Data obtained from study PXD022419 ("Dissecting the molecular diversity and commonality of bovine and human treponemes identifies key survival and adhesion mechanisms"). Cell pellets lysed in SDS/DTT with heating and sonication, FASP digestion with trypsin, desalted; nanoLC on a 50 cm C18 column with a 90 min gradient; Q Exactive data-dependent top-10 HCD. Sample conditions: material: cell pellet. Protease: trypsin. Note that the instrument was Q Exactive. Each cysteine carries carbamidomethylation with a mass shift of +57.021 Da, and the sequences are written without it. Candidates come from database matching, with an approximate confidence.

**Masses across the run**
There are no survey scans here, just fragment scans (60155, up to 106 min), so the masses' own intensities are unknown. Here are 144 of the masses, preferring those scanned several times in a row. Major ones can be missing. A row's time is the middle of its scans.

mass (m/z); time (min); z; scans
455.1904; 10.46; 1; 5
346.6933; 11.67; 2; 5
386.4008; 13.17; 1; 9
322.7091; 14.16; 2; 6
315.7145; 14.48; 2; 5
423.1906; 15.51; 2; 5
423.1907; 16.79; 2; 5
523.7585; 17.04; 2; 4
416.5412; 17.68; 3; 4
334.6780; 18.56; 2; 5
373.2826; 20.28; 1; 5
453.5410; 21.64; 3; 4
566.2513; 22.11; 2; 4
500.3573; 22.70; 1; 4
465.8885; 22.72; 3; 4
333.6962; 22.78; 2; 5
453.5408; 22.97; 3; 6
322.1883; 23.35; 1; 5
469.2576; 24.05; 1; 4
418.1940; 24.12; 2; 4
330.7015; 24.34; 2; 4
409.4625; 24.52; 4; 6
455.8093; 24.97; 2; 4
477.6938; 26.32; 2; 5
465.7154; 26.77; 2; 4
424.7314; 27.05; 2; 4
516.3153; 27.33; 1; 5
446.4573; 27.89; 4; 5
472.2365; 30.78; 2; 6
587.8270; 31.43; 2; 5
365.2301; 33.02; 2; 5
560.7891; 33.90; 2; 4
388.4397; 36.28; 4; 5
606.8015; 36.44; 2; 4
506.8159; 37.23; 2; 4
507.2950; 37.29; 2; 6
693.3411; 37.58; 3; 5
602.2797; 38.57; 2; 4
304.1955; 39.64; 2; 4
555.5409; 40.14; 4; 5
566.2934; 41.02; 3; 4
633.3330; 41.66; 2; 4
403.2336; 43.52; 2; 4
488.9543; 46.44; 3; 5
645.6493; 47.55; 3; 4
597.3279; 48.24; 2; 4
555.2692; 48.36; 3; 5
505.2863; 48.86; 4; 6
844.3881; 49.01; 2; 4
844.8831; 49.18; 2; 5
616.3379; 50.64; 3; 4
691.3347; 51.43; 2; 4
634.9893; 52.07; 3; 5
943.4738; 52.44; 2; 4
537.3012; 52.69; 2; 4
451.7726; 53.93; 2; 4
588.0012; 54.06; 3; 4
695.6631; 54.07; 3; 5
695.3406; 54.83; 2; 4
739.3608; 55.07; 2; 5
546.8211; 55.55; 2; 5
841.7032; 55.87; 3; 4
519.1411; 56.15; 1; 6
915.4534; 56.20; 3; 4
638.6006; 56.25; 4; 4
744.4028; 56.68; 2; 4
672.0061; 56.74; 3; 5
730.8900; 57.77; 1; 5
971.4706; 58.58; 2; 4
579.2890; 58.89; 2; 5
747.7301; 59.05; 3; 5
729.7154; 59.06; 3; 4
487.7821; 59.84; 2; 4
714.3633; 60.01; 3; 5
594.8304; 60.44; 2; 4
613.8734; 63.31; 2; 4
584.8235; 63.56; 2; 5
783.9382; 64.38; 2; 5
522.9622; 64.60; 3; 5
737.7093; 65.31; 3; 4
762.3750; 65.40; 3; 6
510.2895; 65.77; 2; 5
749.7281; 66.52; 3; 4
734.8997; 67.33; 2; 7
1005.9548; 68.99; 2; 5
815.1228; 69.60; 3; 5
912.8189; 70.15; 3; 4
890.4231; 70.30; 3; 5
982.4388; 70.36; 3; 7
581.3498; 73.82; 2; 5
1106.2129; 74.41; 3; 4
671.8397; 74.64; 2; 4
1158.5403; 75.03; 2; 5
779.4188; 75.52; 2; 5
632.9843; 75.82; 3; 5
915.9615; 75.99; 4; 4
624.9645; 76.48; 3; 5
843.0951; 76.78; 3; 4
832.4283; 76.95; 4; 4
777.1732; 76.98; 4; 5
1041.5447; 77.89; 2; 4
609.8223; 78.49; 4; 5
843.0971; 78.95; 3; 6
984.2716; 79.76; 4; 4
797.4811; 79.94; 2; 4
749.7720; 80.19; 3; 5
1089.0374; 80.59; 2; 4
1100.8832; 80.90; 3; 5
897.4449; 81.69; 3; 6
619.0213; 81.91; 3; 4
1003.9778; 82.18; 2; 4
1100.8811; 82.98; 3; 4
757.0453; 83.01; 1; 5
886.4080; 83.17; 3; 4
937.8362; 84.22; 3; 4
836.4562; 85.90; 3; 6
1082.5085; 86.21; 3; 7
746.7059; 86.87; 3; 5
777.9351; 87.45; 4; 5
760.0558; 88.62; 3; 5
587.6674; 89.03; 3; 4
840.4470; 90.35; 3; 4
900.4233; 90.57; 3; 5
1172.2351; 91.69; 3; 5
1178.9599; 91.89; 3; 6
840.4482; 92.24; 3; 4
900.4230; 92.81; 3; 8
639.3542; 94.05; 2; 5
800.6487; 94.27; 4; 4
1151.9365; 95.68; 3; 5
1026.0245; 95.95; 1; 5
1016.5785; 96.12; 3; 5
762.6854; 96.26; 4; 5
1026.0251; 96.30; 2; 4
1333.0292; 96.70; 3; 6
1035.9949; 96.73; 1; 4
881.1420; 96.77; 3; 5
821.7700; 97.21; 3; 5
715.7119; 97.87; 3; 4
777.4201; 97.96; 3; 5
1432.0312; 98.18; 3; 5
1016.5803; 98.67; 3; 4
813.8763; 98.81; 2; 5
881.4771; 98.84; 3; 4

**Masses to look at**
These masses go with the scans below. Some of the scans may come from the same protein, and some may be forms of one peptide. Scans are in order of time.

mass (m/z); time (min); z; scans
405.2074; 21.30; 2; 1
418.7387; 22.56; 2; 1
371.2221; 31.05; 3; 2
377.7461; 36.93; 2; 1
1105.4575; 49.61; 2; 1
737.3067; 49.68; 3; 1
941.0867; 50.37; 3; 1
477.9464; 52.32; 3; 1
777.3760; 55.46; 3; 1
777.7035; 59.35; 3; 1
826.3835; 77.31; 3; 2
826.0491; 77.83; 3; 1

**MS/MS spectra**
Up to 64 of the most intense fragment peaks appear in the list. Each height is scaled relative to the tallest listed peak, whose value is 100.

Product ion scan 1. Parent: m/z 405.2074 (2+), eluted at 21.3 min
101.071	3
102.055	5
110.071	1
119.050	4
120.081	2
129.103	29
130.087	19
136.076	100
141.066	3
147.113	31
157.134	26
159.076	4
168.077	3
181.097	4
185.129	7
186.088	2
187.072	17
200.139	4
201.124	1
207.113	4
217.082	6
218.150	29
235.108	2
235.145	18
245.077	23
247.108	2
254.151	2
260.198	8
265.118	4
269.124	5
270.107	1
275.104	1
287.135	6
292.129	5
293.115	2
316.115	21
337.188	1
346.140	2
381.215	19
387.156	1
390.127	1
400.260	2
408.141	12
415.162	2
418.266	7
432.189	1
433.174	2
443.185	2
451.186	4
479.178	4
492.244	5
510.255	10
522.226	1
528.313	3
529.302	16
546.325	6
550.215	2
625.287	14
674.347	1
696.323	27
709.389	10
Rank 1: LADEYAK
P(correct): 99%
Fragment matches:
101.071	3	unassigned
102.055	5	Imm-E
110.071	1	unassigned
119.050	4	unassigned
120.081	2	unassigned
129.103	29	y1-H2O
130.087	19	y1-NH3
136.076	100	Imm-Y
141.066	3	unassigned
147.113	31	y1
157.134	26	a2
159.076	4	int AD-CO
168.077	3	unassigned
181.097	4	unassigned
185.129	7	b2
186.088	2	unassigned
187.072	17	int AD
200.139	4	y2-H2O
201.124	1	y2-NH3
207.113	4	int YA-CO
217.082	6	int DE-CO
218.150	29	y2
235.108	2	int YA
235.145	18	unassigned
245.077	23	int DE
247.108	2	unassigned
254.151	2	unassigned
260.198	8	unassigned
265.118	4	int EY-CO
269.124	5	unassigned
270.107	1	unassigned
275.104	1	int EY-H2O
287.135	6	unassigned
292.129	5	unassigned
293.115	2	int EY
316.115	21	int ADE
337.188	1	unassigned
346.140	2	unassigned
381.215	19	y3
387.156	1	unassigned
390.127	1	unassigned
400.260	2	unassigned
408.141	12	int DEY
415.162	2	unassigned
418.266	7	unassigned
432.189	1	unassigned
433.174	2	unassigned
443.185	2	unassigned
451.186	4	unassigned
479.178	4	int ADEY
492.244	5	y4-H2O
510.255	10	y4
522.226	1	unassigned
528.313	3	unassigned
529.302	16	unassigned
546.325	6	unassigned
550.215	2	unassigned
625.287	14	y5
674.347	1	unassigned
696.323	27	y6
709.389	10	unassigned

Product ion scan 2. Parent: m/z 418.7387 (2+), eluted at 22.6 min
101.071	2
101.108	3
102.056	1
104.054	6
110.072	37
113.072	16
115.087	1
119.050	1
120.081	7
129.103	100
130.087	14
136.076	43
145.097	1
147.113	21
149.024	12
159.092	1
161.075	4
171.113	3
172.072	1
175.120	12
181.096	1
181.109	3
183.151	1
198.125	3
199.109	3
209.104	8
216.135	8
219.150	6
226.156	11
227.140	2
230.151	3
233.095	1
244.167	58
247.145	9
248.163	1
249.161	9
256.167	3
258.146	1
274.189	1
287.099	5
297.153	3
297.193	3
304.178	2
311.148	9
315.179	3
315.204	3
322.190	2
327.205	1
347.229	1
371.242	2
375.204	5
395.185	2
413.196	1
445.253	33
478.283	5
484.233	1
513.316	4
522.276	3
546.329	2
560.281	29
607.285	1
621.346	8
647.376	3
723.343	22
Rank 1: SKVFMPK
P(correct): 99%
Fragment matches:
101.071	2	unassigned
101.108	3	Imm-K
102.056	1	unassigned
104.054	6	Imm-M
110.072	37	unassigned
113.072	16	unassigned
115.087	1	unassigned
119.050	1	unassigned
120.081	7	Imm-F
129.103	100	y1-H2O
130.087	14	y1-NH3
136.076	43	unassigned
145.097	1	unassigned
147.113	21	y1
149.024	12	unassigned
159.092	1	unassigned
161.075	4	unassigned
171.113	3	unassigned
172.072	1	unassigned
175.120	12	unassigned
181.096	1	unassigned
181.109	3	unassigned
183.151	1	unassigned
198.125	3	b2-H2O
199.109	3	b2-NH3
209.104	8	unassigned
216.135	8	b2
219.150	6	unassigned
226.156	11	y2-H2O
227.140	2	y2-NH3
230.151	3	unassigned
233.095	1	unassigned
244.167	58	y2
247.145	9	unassigned
248.163	1	unassigned
249.161	9	unassigned
256.167	3	unassigned
258.146	1	unassigned
274.189	1	unassigned
287.099	5	unassigned
297.153	3	unassigned
297.193	3	b3-H2O
304.178	2	unassigned
311.148	9	unassigned
315.179	3	unassigned
315.204	3	b3
322.190	2	unassigned
327.205	1	unassigned
347.229	1	unassigned
371.242	2	unassigned
375.204	5	y3
395.185	2	unassigned
413.196	1	unassigned
445.253	33	unassigned
478.283	5	unassigned
484.233	1	unassigned
513.316	4	unassigned
522.276	3	y4
546.329	2	unassigned
560.281	29	unassigned
607.285	1	unassigned
621.346	8	y5
647.376	3	unassigned
723.343	22	unassigned

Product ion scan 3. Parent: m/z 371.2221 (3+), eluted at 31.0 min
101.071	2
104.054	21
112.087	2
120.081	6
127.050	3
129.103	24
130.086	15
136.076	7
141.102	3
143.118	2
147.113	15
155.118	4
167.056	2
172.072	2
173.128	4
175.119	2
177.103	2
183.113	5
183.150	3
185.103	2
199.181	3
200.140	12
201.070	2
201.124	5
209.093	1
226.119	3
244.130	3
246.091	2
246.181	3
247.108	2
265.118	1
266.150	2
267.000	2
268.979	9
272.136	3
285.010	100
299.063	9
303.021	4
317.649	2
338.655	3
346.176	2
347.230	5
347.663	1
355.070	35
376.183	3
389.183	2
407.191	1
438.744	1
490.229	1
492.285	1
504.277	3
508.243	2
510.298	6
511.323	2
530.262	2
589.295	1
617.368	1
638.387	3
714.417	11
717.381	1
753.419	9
Rank 1: LLGNPLKNDK
P(correct): 90%
Fragment matches:
101.071	2	unassigned
104.054	21	unassigned
112.087	2	unassigned
120.081	6	unassigned
127.050	3	unassigned
129.103	24	y1-H2O
130.086	15	y1-NH3
136.076	7	unassigned
141.102	3	unassigned
143.118	2	unassigned
147.113	15	y1
155.118	4	unassigned
167.056	2	unassigned
172.072	2	unassigned
173.128	4	unassigned
175.119	2	unassigned
177.103	2	unassigned
183.113	5	unassigned
183.150	3	unassigned
185.103	2	unassigned
199.181	3	a2
200.140	12	unassigned
201.070	2	unassigned
201.124	5	unassigned
209.093	1	unassigned
226.119	3	unassigned
244.130	3	y2-H2O
246.091	2	unassigned
246.181	3	unassigned
247.108	2	unassigned
265.118	1	unassigned
266.150	2	unassigned
267.000	2	unassigned
268.979	9	unassigned
272.136	3	unassigned
285.010	100	unassigned
299.063	9	unassigned
303.021	4	unassigned
317.649	2	unassigned
338.655	3	unassigned
346.176	2	unassigned
347.230	5	unassigned
347.663	1	unassigned
355.070	35	unassigned
376.183	3	y3
389.183	2	unassigned
407.191	1	unassigned
438.744	1	unassigned
490.229	1	unassigned
492.285	1	unassigned
504.277	3	y4
508.243	2	unassigned
510.298	6	unassigned
511.323	2	unassigned
530.262	2	unassigned
589.295	1	unassigned
617.368	1	y5
638.387	3	unassigned
714.417	11	y6
717.381	1	unassigned
753.419	9	unassigned

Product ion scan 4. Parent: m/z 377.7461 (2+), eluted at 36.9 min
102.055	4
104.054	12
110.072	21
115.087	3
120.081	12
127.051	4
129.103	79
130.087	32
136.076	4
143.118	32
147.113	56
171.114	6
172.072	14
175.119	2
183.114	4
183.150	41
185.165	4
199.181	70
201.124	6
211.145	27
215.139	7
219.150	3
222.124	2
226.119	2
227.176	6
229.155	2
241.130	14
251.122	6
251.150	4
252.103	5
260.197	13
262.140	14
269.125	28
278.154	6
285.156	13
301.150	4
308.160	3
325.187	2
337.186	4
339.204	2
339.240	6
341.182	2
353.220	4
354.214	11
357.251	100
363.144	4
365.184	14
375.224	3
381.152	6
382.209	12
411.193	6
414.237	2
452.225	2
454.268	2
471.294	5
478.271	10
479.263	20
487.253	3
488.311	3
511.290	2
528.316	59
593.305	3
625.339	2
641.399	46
Compared with scan 3, the neutral mass is about 357.17 Da lighter. The peaks in common include scan 3's y1. Shifted by that mass: scan 3's y5 to 260.197 (y2 here), y6 to 357.251 (y3 here).
Rank 1: LLGNPLK
P(correct): 99%
Fragment matches:
102.055	4	unassigned
104.054	12	unassigned
110.072	21	unassigned
115.087	3	unassigned
120.081	12	unassigned
127.051	4	unassigned
129.103	79	y1-H2O
130.087	32	y1-NH3
136.076	4	unassigned
143.118	32	int LG-CO
147.113	56	y1
171.114	6	int LG
172.072	14	int GN
175.119	2	unassigned
183.114	4	unassigned
183.150	41	int PL-CO
185.165	4	unassigned
199.181	70	a2
201.124	6	unassigned
211.145	27	int PL
215.139	7	unassigned
219.150	3	unassigned
222.124	2	unassigned
226.119	2	unassigned
227.176	6	b2
229.155	2	unassigned
241.130	14	unassigned
251.122	6	unassigned
251.150	4	unassigned
252.103	5	unassigned
260.197	13	y2
262.140	14	unassigned
269.125	28	int GNP
278.154	6	unassigned
285.156	13	int LGN
301.150	4	unassigned
308.160	3	unassigned
325.187	2	int NPL
337.186	4	unassigned
339.204	2	unassigned
339.240	6	y3-H2O
341.182	2	unassigned
353.220	4	unassigned
354.214	11	unassigned
357.251	100	y3
363.144	4	unassigned
365.184	14	unassigned
375.224	3	unassigned
381.152	6	unassigned
382.209	12	int LGNP
411.193	6	unassigned
414.237	2	unassigned
452.225	2	unassigned
454.268	2	y4-NH3
471.294	5	y4
478.271	10	b5-NH3
479.263	20	unassigned
487.253	3	unassigned
488.311	3	unassigned
511.290	2	y5-NH3
528.316	59	y5
593.305	3	unassigned
625.339	2	unassigned
641.399	46	y6

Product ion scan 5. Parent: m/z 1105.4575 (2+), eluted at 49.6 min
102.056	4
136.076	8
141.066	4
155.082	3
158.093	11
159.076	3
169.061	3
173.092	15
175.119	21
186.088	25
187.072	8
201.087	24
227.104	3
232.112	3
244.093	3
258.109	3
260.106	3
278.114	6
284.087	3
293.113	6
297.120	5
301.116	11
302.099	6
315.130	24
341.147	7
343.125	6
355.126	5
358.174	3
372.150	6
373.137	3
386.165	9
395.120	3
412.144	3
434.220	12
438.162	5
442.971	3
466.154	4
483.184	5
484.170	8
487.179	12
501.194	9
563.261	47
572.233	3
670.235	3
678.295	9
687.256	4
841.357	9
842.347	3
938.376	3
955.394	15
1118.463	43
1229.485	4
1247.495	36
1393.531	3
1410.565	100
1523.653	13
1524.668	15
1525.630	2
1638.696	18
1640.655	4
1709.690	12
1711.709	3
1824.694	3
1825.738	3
Rank 1: AENADADIYEYNYDECVR
P(correct): 99%
Fragment matches:
102.056	4	Imm-E
136.076	8	Imm-Y
141.066	4	unassigned
155.082	3	unassigned
158.093	11	y1-NH3
159.076	3	int AD-CO
169.061	3	unassigned
173.092	15	a2
175.119	21	y1
186.088	25	int NA
187.072	8	int AD
201.087	24	b2
227.104	3	unassigned
232.112	3	int CV-CO
244.093	3	int EN
258.109	3	int ADA
260.106	3	int CV
278.114	6	int YN
284.087	3	unassigned
293.113	6	int YE
297.120	5	b3-H2O
301.116	11	int NAD
302.099	6	int DAD
315.130	24	b3
341.147	7	unassigned
343.125	6	unassigned
355.126	5	unassigned
358.174	3	a4
372.150	6	int NADA
373.137	3	int ADAD
386.165	9	b4
395.120	3	unassigned
412.144	3	unassigned
434.220	12	y3
438.162	5	unassigned
442.971	3	unassigned
466.154	4	unassigned
483.184	5	b5-H2O
484.170	8	b5-NH3
487.179	12	unassigned
501.194	9	b5
563.261	47	y4
572.233	3	b6
670.235	3	b7-NH3
678.295	9	y5
687.256	4	b7
841.357	9	y6
842.347	3	unassigned
938.376	3	y7-NH3
955.394	15	y7
1118.463	43	y8
1229.485	4	y9-H2O
1247.495	36	y9
1393.531	3	y10-NH3
1410.565	100	y10
1523.653	13	y11
1524.668	15	y11 M+1
1525.630	2	unassigned
1638.696	18	y12
1640.655	4	unassigned
1709.690	12	y13
1711.709	3	unassigned
1824.694	3	unassigned
1825.738	3	unassigned

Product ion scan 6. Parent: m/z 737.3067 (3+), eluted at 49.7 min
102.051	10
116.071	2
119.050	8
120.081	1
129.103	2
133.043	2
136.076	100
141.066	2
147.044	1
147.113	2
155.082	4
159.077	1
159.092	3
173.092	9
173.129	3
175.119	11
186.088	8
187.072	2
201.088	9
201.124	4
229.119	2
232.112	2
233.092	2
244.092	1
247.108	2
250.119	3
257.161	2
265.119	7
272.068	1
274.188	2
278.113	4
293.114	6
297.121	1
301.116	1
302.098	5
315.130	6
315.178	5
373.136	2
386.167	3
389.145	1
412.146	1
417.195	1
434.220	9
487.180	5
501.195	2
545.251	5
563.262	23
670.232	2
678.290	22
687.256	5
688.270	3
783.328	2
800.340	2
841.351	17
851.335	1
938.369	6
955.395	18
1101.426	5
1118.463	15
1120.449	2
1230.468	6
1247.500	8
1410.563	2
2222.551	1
Same neutral mass as scan 5, in a different charge state and at about the same time. The peaks in common include scan 5's y3, y4, y5, y6, y7, y8, y9 and y10.
Rank 1: AENADADIYEYNYDECVR
P(correct): 99%
Fragment matches:
102.051	10	unassigned
116.071	2	unassigned
119.050	8	unassigned
120.081	1	unassigned
129.103	2	unassigned
133.043	2	Imm-C(cam)
136.076	100	Imm-Y
141.066	2	unassigned
147.044	1	unassigned
147.113	2	unassigned
155.082	4	unassigned
159.077	1	int AD-CO
159.092	3	unassigned
173.092	9	a2
173.129	3	unassigned
175.119	11	y1
186.088	8	int NA
187.072	2	int AD
201.088	9	b2
201.124	4	int DI-CO
229.119	2	int DI
232.112	2	unassigned
233.092	2	unassigned
244.092	1	int EN
247.108	2	unassigned
250.119	3	int YN-CO
257.161	2	y2-NH3
265.119	7	int YE-CO
272.068	1	unassigned
274.188	2	y2
278.113	4	int YN
293.114	6	int YE
297.121	1	b3-H2O
301.116	1	int NAD
302.098	5	int DAD
315.130	6	b3
315.178	5	unassigned
373.136	2	int ADAD
386.167	3	b4
389.145	1	unassigned
412.146	1	unassigned
417.195	1	y3-NH3
434.220	9	y3
487.180	5	unassigned
501.195	2	b5
545.251	5	y4-H2O
563.262	23	y4
670.232	2	b7-NH3
678.290	22	y5
687.256	5	b7
688.270	3	unassigned
783.328	2	unassigned
800.340	2	b8
841.351	17	y6
851.335	1	unassigned
938.369	6	y7-NH3
955.395	18	y7
1101.426	5	y8-NH3
1118.463	15	y8
1120.449	2	unassigned
1230.468	6	y9-NH3
1247.500	8	y9
1410.563	2	y10
2222.551	1	unassigned

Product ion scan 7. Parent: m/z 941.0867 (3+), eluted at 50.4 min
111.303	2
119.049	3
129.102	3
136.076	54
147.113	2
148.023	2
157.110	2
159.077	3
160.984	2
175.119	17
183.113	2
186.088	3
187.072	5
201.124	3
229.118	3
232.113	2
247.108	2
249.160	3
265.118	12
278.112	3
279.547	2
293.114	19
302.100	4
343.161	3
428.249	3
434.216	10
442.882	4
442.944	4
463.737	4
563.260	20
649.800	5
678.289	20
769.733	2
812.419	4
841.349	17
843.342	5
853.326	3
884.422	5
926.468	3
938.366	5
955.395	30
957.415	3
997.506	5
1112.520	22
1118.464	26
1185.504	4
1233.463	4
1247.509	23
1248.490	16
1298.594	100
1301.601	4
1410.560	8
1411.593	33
Relative to scan 5, this peptide measures about 611.34 Da heavier. Recurring here: scan 5's y3, y4, y5, y6, y7, y8, y9 and y10. Shifted by that mass: scan 5's b2 to 812.419 (b7 here), b3 to 926.468 (b8 here), b4 to 997.506 (b9 here), b5 to 1112.520 (b10 here), b7 to 1298.594 (b12 here).
Rank 1: LDNIRAENADADIYEYNYDECVR
P(correct): 99%
Fragment matches:
111.303	2	unassigned
119.049	3	unassigned
129.102	3	unassigned
136.076	54	Imm-Y
147.113	2	unassigned
148.023	2	unassigned
157.110	2	y1-H2O
159.077	3	int AD-CO
160.984	2	unassigned
175.119	17	y1
183.113	2	unassigned
186.088	3	int NA
187.072	5	int AD
201.124	3	a2
229.118	3	b2
232.113	2	unassigned
247.108	2	unassigned
249.160	3	unassigned
265.118	12	int YE-CO
278.112	3	int YN
279.547	2	unassigned
293.114	19	int YE
302.100	4	int DAD
343.161	3	b3
428.249	3	unassigned
434.216	10	y3
442.882	4	unassigned
442.944	4	unassigned
463.737	4	b8^2
563.260	20	y4
649.800	5	b12^2
678.289	20	y5
769.733	2	unassigned
812.419	4	b7
841.349	17	y6
843.342	5	unassigned
853.326	3	unassigned
884.422	5	unassigned
926.468	3	b8
938.366	5	y7-NH3
955.395	30	y7
957.415	3	unassigned
997.506	5	b9
1112.520	22	b10
1118.464	26	y8
1185.504	4	b20-H2O^2
1233.463	4	unassigned
1247.509	23	y9
1248.490	16	unassigned
1298.594	100	b12
1301.601	4	unassigned
1410.560	8	y10
1411.593	33	unassigned

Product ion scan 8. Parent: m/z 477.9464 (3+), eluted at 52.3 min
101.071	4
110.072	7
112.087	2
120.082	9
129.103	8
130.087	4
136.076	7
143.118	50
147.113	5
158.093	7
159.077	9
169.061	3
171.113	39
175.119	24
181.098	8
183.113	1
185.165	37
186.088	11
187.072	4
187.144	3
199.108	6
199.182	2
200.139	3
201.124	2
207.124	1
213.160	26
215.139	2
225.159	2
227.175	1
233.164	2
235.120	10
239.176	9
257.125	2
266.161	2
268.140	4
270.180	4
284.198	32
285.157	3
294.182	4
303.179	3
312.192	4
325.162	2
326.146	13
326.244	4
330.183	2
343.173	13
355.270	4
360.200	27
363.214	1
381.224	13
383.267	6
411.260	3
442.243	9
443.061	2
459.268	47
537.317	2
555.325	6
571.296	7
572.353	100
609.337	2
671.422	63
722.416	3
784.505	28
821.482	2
Rank 1: DAIPTIVIVEPHK
P(correct): 90%
Fragment matches:
101.071	4	unassigned
110.072	7	Imm-H
112.087	2	unassigned
120.082	9	unassigned
129.103	8	y1-H2O
130.087	4	y1-NH3
136.076	7	unassigned
143.118	50	unassigned
147.113	5	y1
158.093	7	unassigned
159.077	9	a2
169.061	3	b2-H2O
171.113	39	unassigned
175.119	24	unassigned
181.098	8	unassigned
183.113	1	unassigned
185.165	37	unassigned
186.088	11	unassigned
187.072	4	b2
187.144	3	unassigned
199.108	6	unassigned
199.182	2	unassigned
200.139	3	unassigned
201.124	2	unassigned
207.124	1	unassigned
213.160	26	unassigned
215.139	2	unassigned
225.159	2	unassigned
227.175	1	unassigned
233.164	2	unassigned
235.120	10	unassigned
239.176	9	unassigned
257.125	2	unassigned
266.161	2	y2-H2O
268.140	4	unassigned
270.180	4	unassigned
284.198	32	unassigned
285.157	3	unassigned
294.182	4	unassigned
303.179	3	unassigned
312.192	4	unassigned
325.162	2	unassigned
326.146	13	unassigned
326.244	4	unassigned
330.183	2	unassigned
343.173	13	unassigned
355.270	4	unassigned
360.200	27	unassigned
363.214	1	y3-H2O
381.224	13	y3
383.267	6	unassigned
411.260	3	unassigned
442.243	9	unassigned
443.061	2	unassigned
459.268	47	unassigned
537.317	2	unassigned
555.325	6	unassigned
571.296	7	unassigned
572.353	100	unassigned
609.337	2	y5
671.422	63	unassigned
722.416	3	y6
784.505	28	unassigned
821.482	2	y7

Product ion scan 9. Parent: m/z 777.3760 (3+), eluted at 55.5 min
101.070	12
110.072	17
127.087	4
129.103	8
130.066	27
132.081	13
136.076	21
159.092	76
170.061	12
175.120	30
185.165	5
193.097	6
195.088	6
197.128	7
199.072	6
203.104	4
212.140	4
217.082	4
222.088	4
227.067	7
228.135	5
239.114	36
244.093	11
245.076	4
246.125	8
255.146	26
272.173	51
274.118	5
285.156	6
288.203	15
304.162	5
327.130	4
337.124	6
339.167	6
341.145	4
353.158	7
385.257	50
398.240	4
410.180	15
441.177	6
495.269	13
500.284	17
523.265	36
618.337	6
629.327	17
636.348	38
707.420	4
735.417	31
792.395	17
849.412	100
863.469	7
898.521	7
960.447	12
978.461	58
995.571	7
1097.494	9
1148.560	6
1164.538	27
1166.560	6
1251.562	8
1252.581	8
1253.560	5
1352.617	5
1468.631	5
Rank 1: THNGILVQDTSWEGYEDIPR
P(correct): 99%
Fragment matches:
101.070	12	Imm-Q
110.072	17	Imm-H
127.087	4	unassigned
129.103	8	unassigned
130.066	27	unassigned
132.081	13	unassigned
136.076	21	Imm-Y
159.092	76	Imm-W
170.061	12	unassigned
175.120	30	y1
185.165	5	unassigned
193.097	6	unassigned
195.088	6	unassigned
197.128	7	unassigned
199.072	6	int DT-H2O
203.104	4	unassigned
212.140	4	unassigned
217.082	4	int DT
222.088	4	unassigned
227.067	7	int ED-H2O
228.135	5	int VQ
239.114	36	b2
244.093	11	int QD
245.076	4	int ED
246.125	8	int SW-CO
255.146	26	y2-NH3
272.173	51	y2
274.118	5	int SW
285.156	6	int NGI
288.203	15	unassigned
304.162	5	unassigned
327.130	4	unassigned
337.124	6	unassigned
339.167	6	unassigned
341.145	4	unassigned
353.158	7	b3
385.257	50	y3
398.240	4	int NGIL
410.180	15	b4
441.177	6	unassigned
495.269	13	a5
500.284	17	y4
523.265	36	b5
618.337	6	b6-H2O
629.327	17	y5
636.348	38	b6
707.420	4	a7
735.417	31	b7
792.395	17	y6
849.412	100	y7
863.469	7	b8
898.521	7	unassigned
960.447	12	y8-H2O
978.461	58	y8
995.571	7	unassigned
1097.494	9	unassigned
1148.560	6	unassigned
1164.538	27	y9
1166.560	6	unassigned
1251.562	8	y10
1252.581	8	unassigned
1253.560	5	unassigned
1352.617	5	y11
1468.631	5	unassigned

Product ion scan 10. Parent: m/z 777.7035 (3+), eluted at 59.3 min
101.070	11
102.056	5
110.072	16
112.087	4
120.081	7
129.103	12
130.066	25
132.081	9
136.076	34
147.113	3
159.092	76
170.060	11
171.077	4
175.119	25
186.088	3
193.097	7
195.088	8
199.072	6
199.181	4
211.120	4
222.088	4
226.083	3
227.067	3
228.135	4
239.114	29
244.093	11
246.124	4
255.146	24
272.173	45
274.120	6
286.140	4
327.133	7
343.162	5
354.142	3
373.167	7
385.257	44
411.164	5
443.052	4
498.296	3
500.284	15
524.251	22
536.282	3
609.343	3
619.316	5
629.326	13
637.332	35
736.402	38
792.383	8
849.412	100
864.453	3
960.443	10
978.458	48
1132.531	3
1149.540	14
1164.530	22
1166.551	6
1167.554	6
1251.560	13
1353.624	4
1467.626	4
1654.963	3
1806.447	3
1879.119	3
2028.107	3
Against scan 9, this peptide measures about 0.98 Da heavier. The peaks in common include scan 9's y3, y4, y5, y6, y7, y8, y9 and y10. Moved by the same mass: that scan's b3 to 354.142, b4 to 411.164, b5 to 524.251, b6 to 637.332, b7 to 736.402.
Rank 1: THN(deam)GILVQDTSWEGYEDIPR
P(correct): 99%
Fragment matches:
101.070	11	Imm-Q
102.056	5	Imm-E
110.072	16	Imm-H
112.087	4	Imm-R-NH3
120.081	7	unassigned
129.103	12	unassigned
130.066	25	unassigned
132.081	9	unassigned
136.076	34	Imm-Y
147.113	3	unassigned
159.092	76	Imm-W
170.060	11	unassigned
171.077	4	unassigned
175.119	25	y1
186.088	3	unassigned
193.097	7	unassigned
195.088	8	unassigned
199.072	6	unassigned
199.181	4	unassigned
211.120	4	a2
222.088	4	unassigned
226.083	3	unassigned
227.067	3	unassigned
228.135	4	int VQ
239.114	29	b2
244.093	11	int QD
246.124	4	int SW-CO
255.146	24	y2-NH3
272.173	45	y2
274.120	6	int SW
286.140	4	int N(deam)GI
327.133	7	unassigned
343.162	5	int VQD
354.142	3	b3
373.167	7	unassigned
385.257	44	y3
411.164	5	b4
443.052	4	unassigned
498.296	3	unassigned
500.284	15	y4
524.251	22	b5
536.282	3	unassigned
609.343	3	unassigned
619.316	5	b6-H2O
629.326	13	y5
637.332	35	b6
736.402	38	b7
792.383	8	y6
849.412	100	y7
864.453	3	b8
960.443	10	y8-H2O
978.458	48	y8
1132.531	3	unassigned
1149.540	14	b11-H2O
1164.530	22	y9
1166.551	6	unassigned
1167.554	6	b11
1251.560	13	y10
1353.624	4	unassigned
1467.626	4	y12
1654.963	3	unassigned
1806.447	3	unassigned
1879.119	3	unassigned
2028.107	3	unassigned

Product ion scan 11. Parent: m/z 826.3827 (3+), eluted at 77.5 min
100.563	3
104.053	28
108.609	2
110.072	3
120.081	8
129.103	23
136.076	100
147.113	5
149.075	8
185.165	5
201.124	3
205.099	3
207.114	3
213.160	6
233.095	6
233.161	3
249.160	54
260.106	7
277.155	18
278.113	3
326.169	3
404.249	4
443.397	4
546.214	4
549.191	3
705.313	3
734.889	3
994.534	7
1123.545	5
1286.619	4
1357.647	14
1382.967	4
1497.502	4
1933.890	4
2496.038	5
Rank 1: YIMQGYMTMAYEAYNELKEK picked at isotope +1
P(correct): 90%
Fragment matches:
100.563	3	unassigned
104.053	28	Imm-M
108.609	2	unassigned
110.072	3	unassigned
120.081	8	unassigned
129.103	23	y1-H2O
136.076	100	Imm-Y
147.113	5	y1
149.075	8	unassigned
185.165	5	unassigned
201.124	3	unassigned
205.099	3	int MT-CO
207.114	3	unassigned
213.160	6	unassigned
233.095	6	int MT
233.161	3	unassigned
249.160	54	a2
260.106	7	int MQ
277.155	18	b2
278.113	3	int YN
326.169	3	unassigned
404.249	4	y3
443.397	4	unassigned
546.214	4	unassigned
549.191	3	unassigned
705.313	3	unassigned
734.889	3	unassigned
994.534	7	y8
1123.545	5	y9
1286.619	4	y10
1357.647	14	y11
1382.967	4	unassigned
1497.502	4	unassigned
1933.890	4	unassigned
2496.038	5	unassigned

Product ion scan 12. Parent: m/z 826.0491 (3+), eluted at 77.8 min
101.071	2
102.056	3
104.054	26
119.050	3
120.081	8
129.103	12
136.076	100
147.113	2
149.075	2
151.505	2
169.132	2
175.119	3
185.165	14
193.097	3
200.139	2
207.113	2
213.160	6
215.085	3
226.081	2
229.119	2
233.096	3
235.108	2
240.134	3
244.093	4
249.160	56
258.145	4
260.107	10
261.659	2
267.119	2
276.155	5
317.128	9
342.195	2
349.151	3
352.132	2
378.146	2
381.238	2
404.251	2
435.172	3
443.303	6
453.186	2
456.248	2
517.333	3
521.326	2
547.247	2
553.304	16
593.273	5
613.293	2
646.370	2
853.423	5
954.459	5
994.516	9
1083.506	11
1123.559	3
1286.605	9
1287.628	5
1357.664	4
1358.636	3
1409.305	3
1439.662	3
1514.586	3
Rank 1: YIMQGYMTMAYEAYNELKEK
P(correct): 99%
Fragment matches:
101.071	2	Imm-Q
102.056	3	Imm-E
104.054	26	Imm-M
119.050	3	unassigned
120.081	8	unassigned
129.103	12	y1-H2O
136.076	100	Imm-Y
147.113	2	y1
149.075	2	unassigned
151.505	2	unassigned
169.132	2	unassigned
175.119	3	unassigned
185.165	14	unassigned
193.097	3	unassigned
200.139	2	unassigned
207.113	2	int AY-CO
213.160	6	unassigned
215.085	3	int MT-H2O
226.081	2	int NE-H2O
229.119	2	unassigned
233.096	3	int MT
235.108	2	int AY
240.134	3	unassigned
244.093	4	int NE
249.160	56	a2
258.145	4	y2-H2O
260.107	10	int MQ
261.659	2	unassigned
267.119	2	unassigned
276.155	5	y2
317.128	9	int MQG
342.195	2	unassigned
349.151	3	int QGY
352.132	2	int GYM
378.146	2	unassigned
381.238	2	unassigned
404.251	2	y3
435.172	3	int MTMA
443.303	6	unassigned
453.186	2	unassigned
456.248	2	unassigned
517.333	3	y4
521.326	2	unassigned
547.247	2	unassigned
553.304	16	unassigned
593.273	5	b5
613.293	2	unassigned
646.370	2	y5
853.423	5	unassigned
954.459	5	unassigned
994.516	9	y8
1083.506	11	unassigned
1123.559	3	y9
1286.605	9	y10
1287.628	5	unassigned
1357.664	4	y11
1358.636	3	unassigned
1409.305	3	unassigned
1439.662	3	unassigned
1514.586	3	unassigned

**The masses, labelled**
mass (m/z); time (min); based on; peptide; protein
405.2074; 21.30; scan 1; LADEYAK; ygeX
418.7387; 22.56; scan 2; SKVFMPK; ygeX
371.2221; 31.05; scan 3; LLGNPLKNDK; ygeX
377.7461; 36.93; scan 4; LLGNPLK; ygeX
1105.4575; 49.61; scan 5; AENADADIYEYNYDECVR; ygeX
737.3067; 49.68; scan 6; AENADADIYEYNYDECVR; ygeX
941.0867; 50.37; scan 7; LDNIRAENADADIYEYNYDECVR; ygeX
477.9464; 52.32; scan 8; DAIPTIVIVEPHK; ygeX
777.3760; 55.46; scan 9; THNGILVQDTSWEGYEDIPR; ygeX
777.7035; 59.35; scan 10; THN(deam)GILVQDTSWEGYEDIPR; ygeX
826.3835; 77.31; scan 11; YIMQGYMTMAYEAYNELKEK picked at isotope +1; ygeX
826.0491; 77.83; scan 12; YIMQGYMTMAYEAYNELKEK; ygeX

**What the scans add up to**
- Scans 1, 2, 3, 4, 5, 6, 7, 8, 9, 10, 11 and 12: 9 peptides of Diaminopropionate ammonia-lyase (ygeX, A0A0B7GRS5, Treponema phagedenis). These scans cover residues 139-145, 152-221, 251-263 and 326-335 of its 400 residues.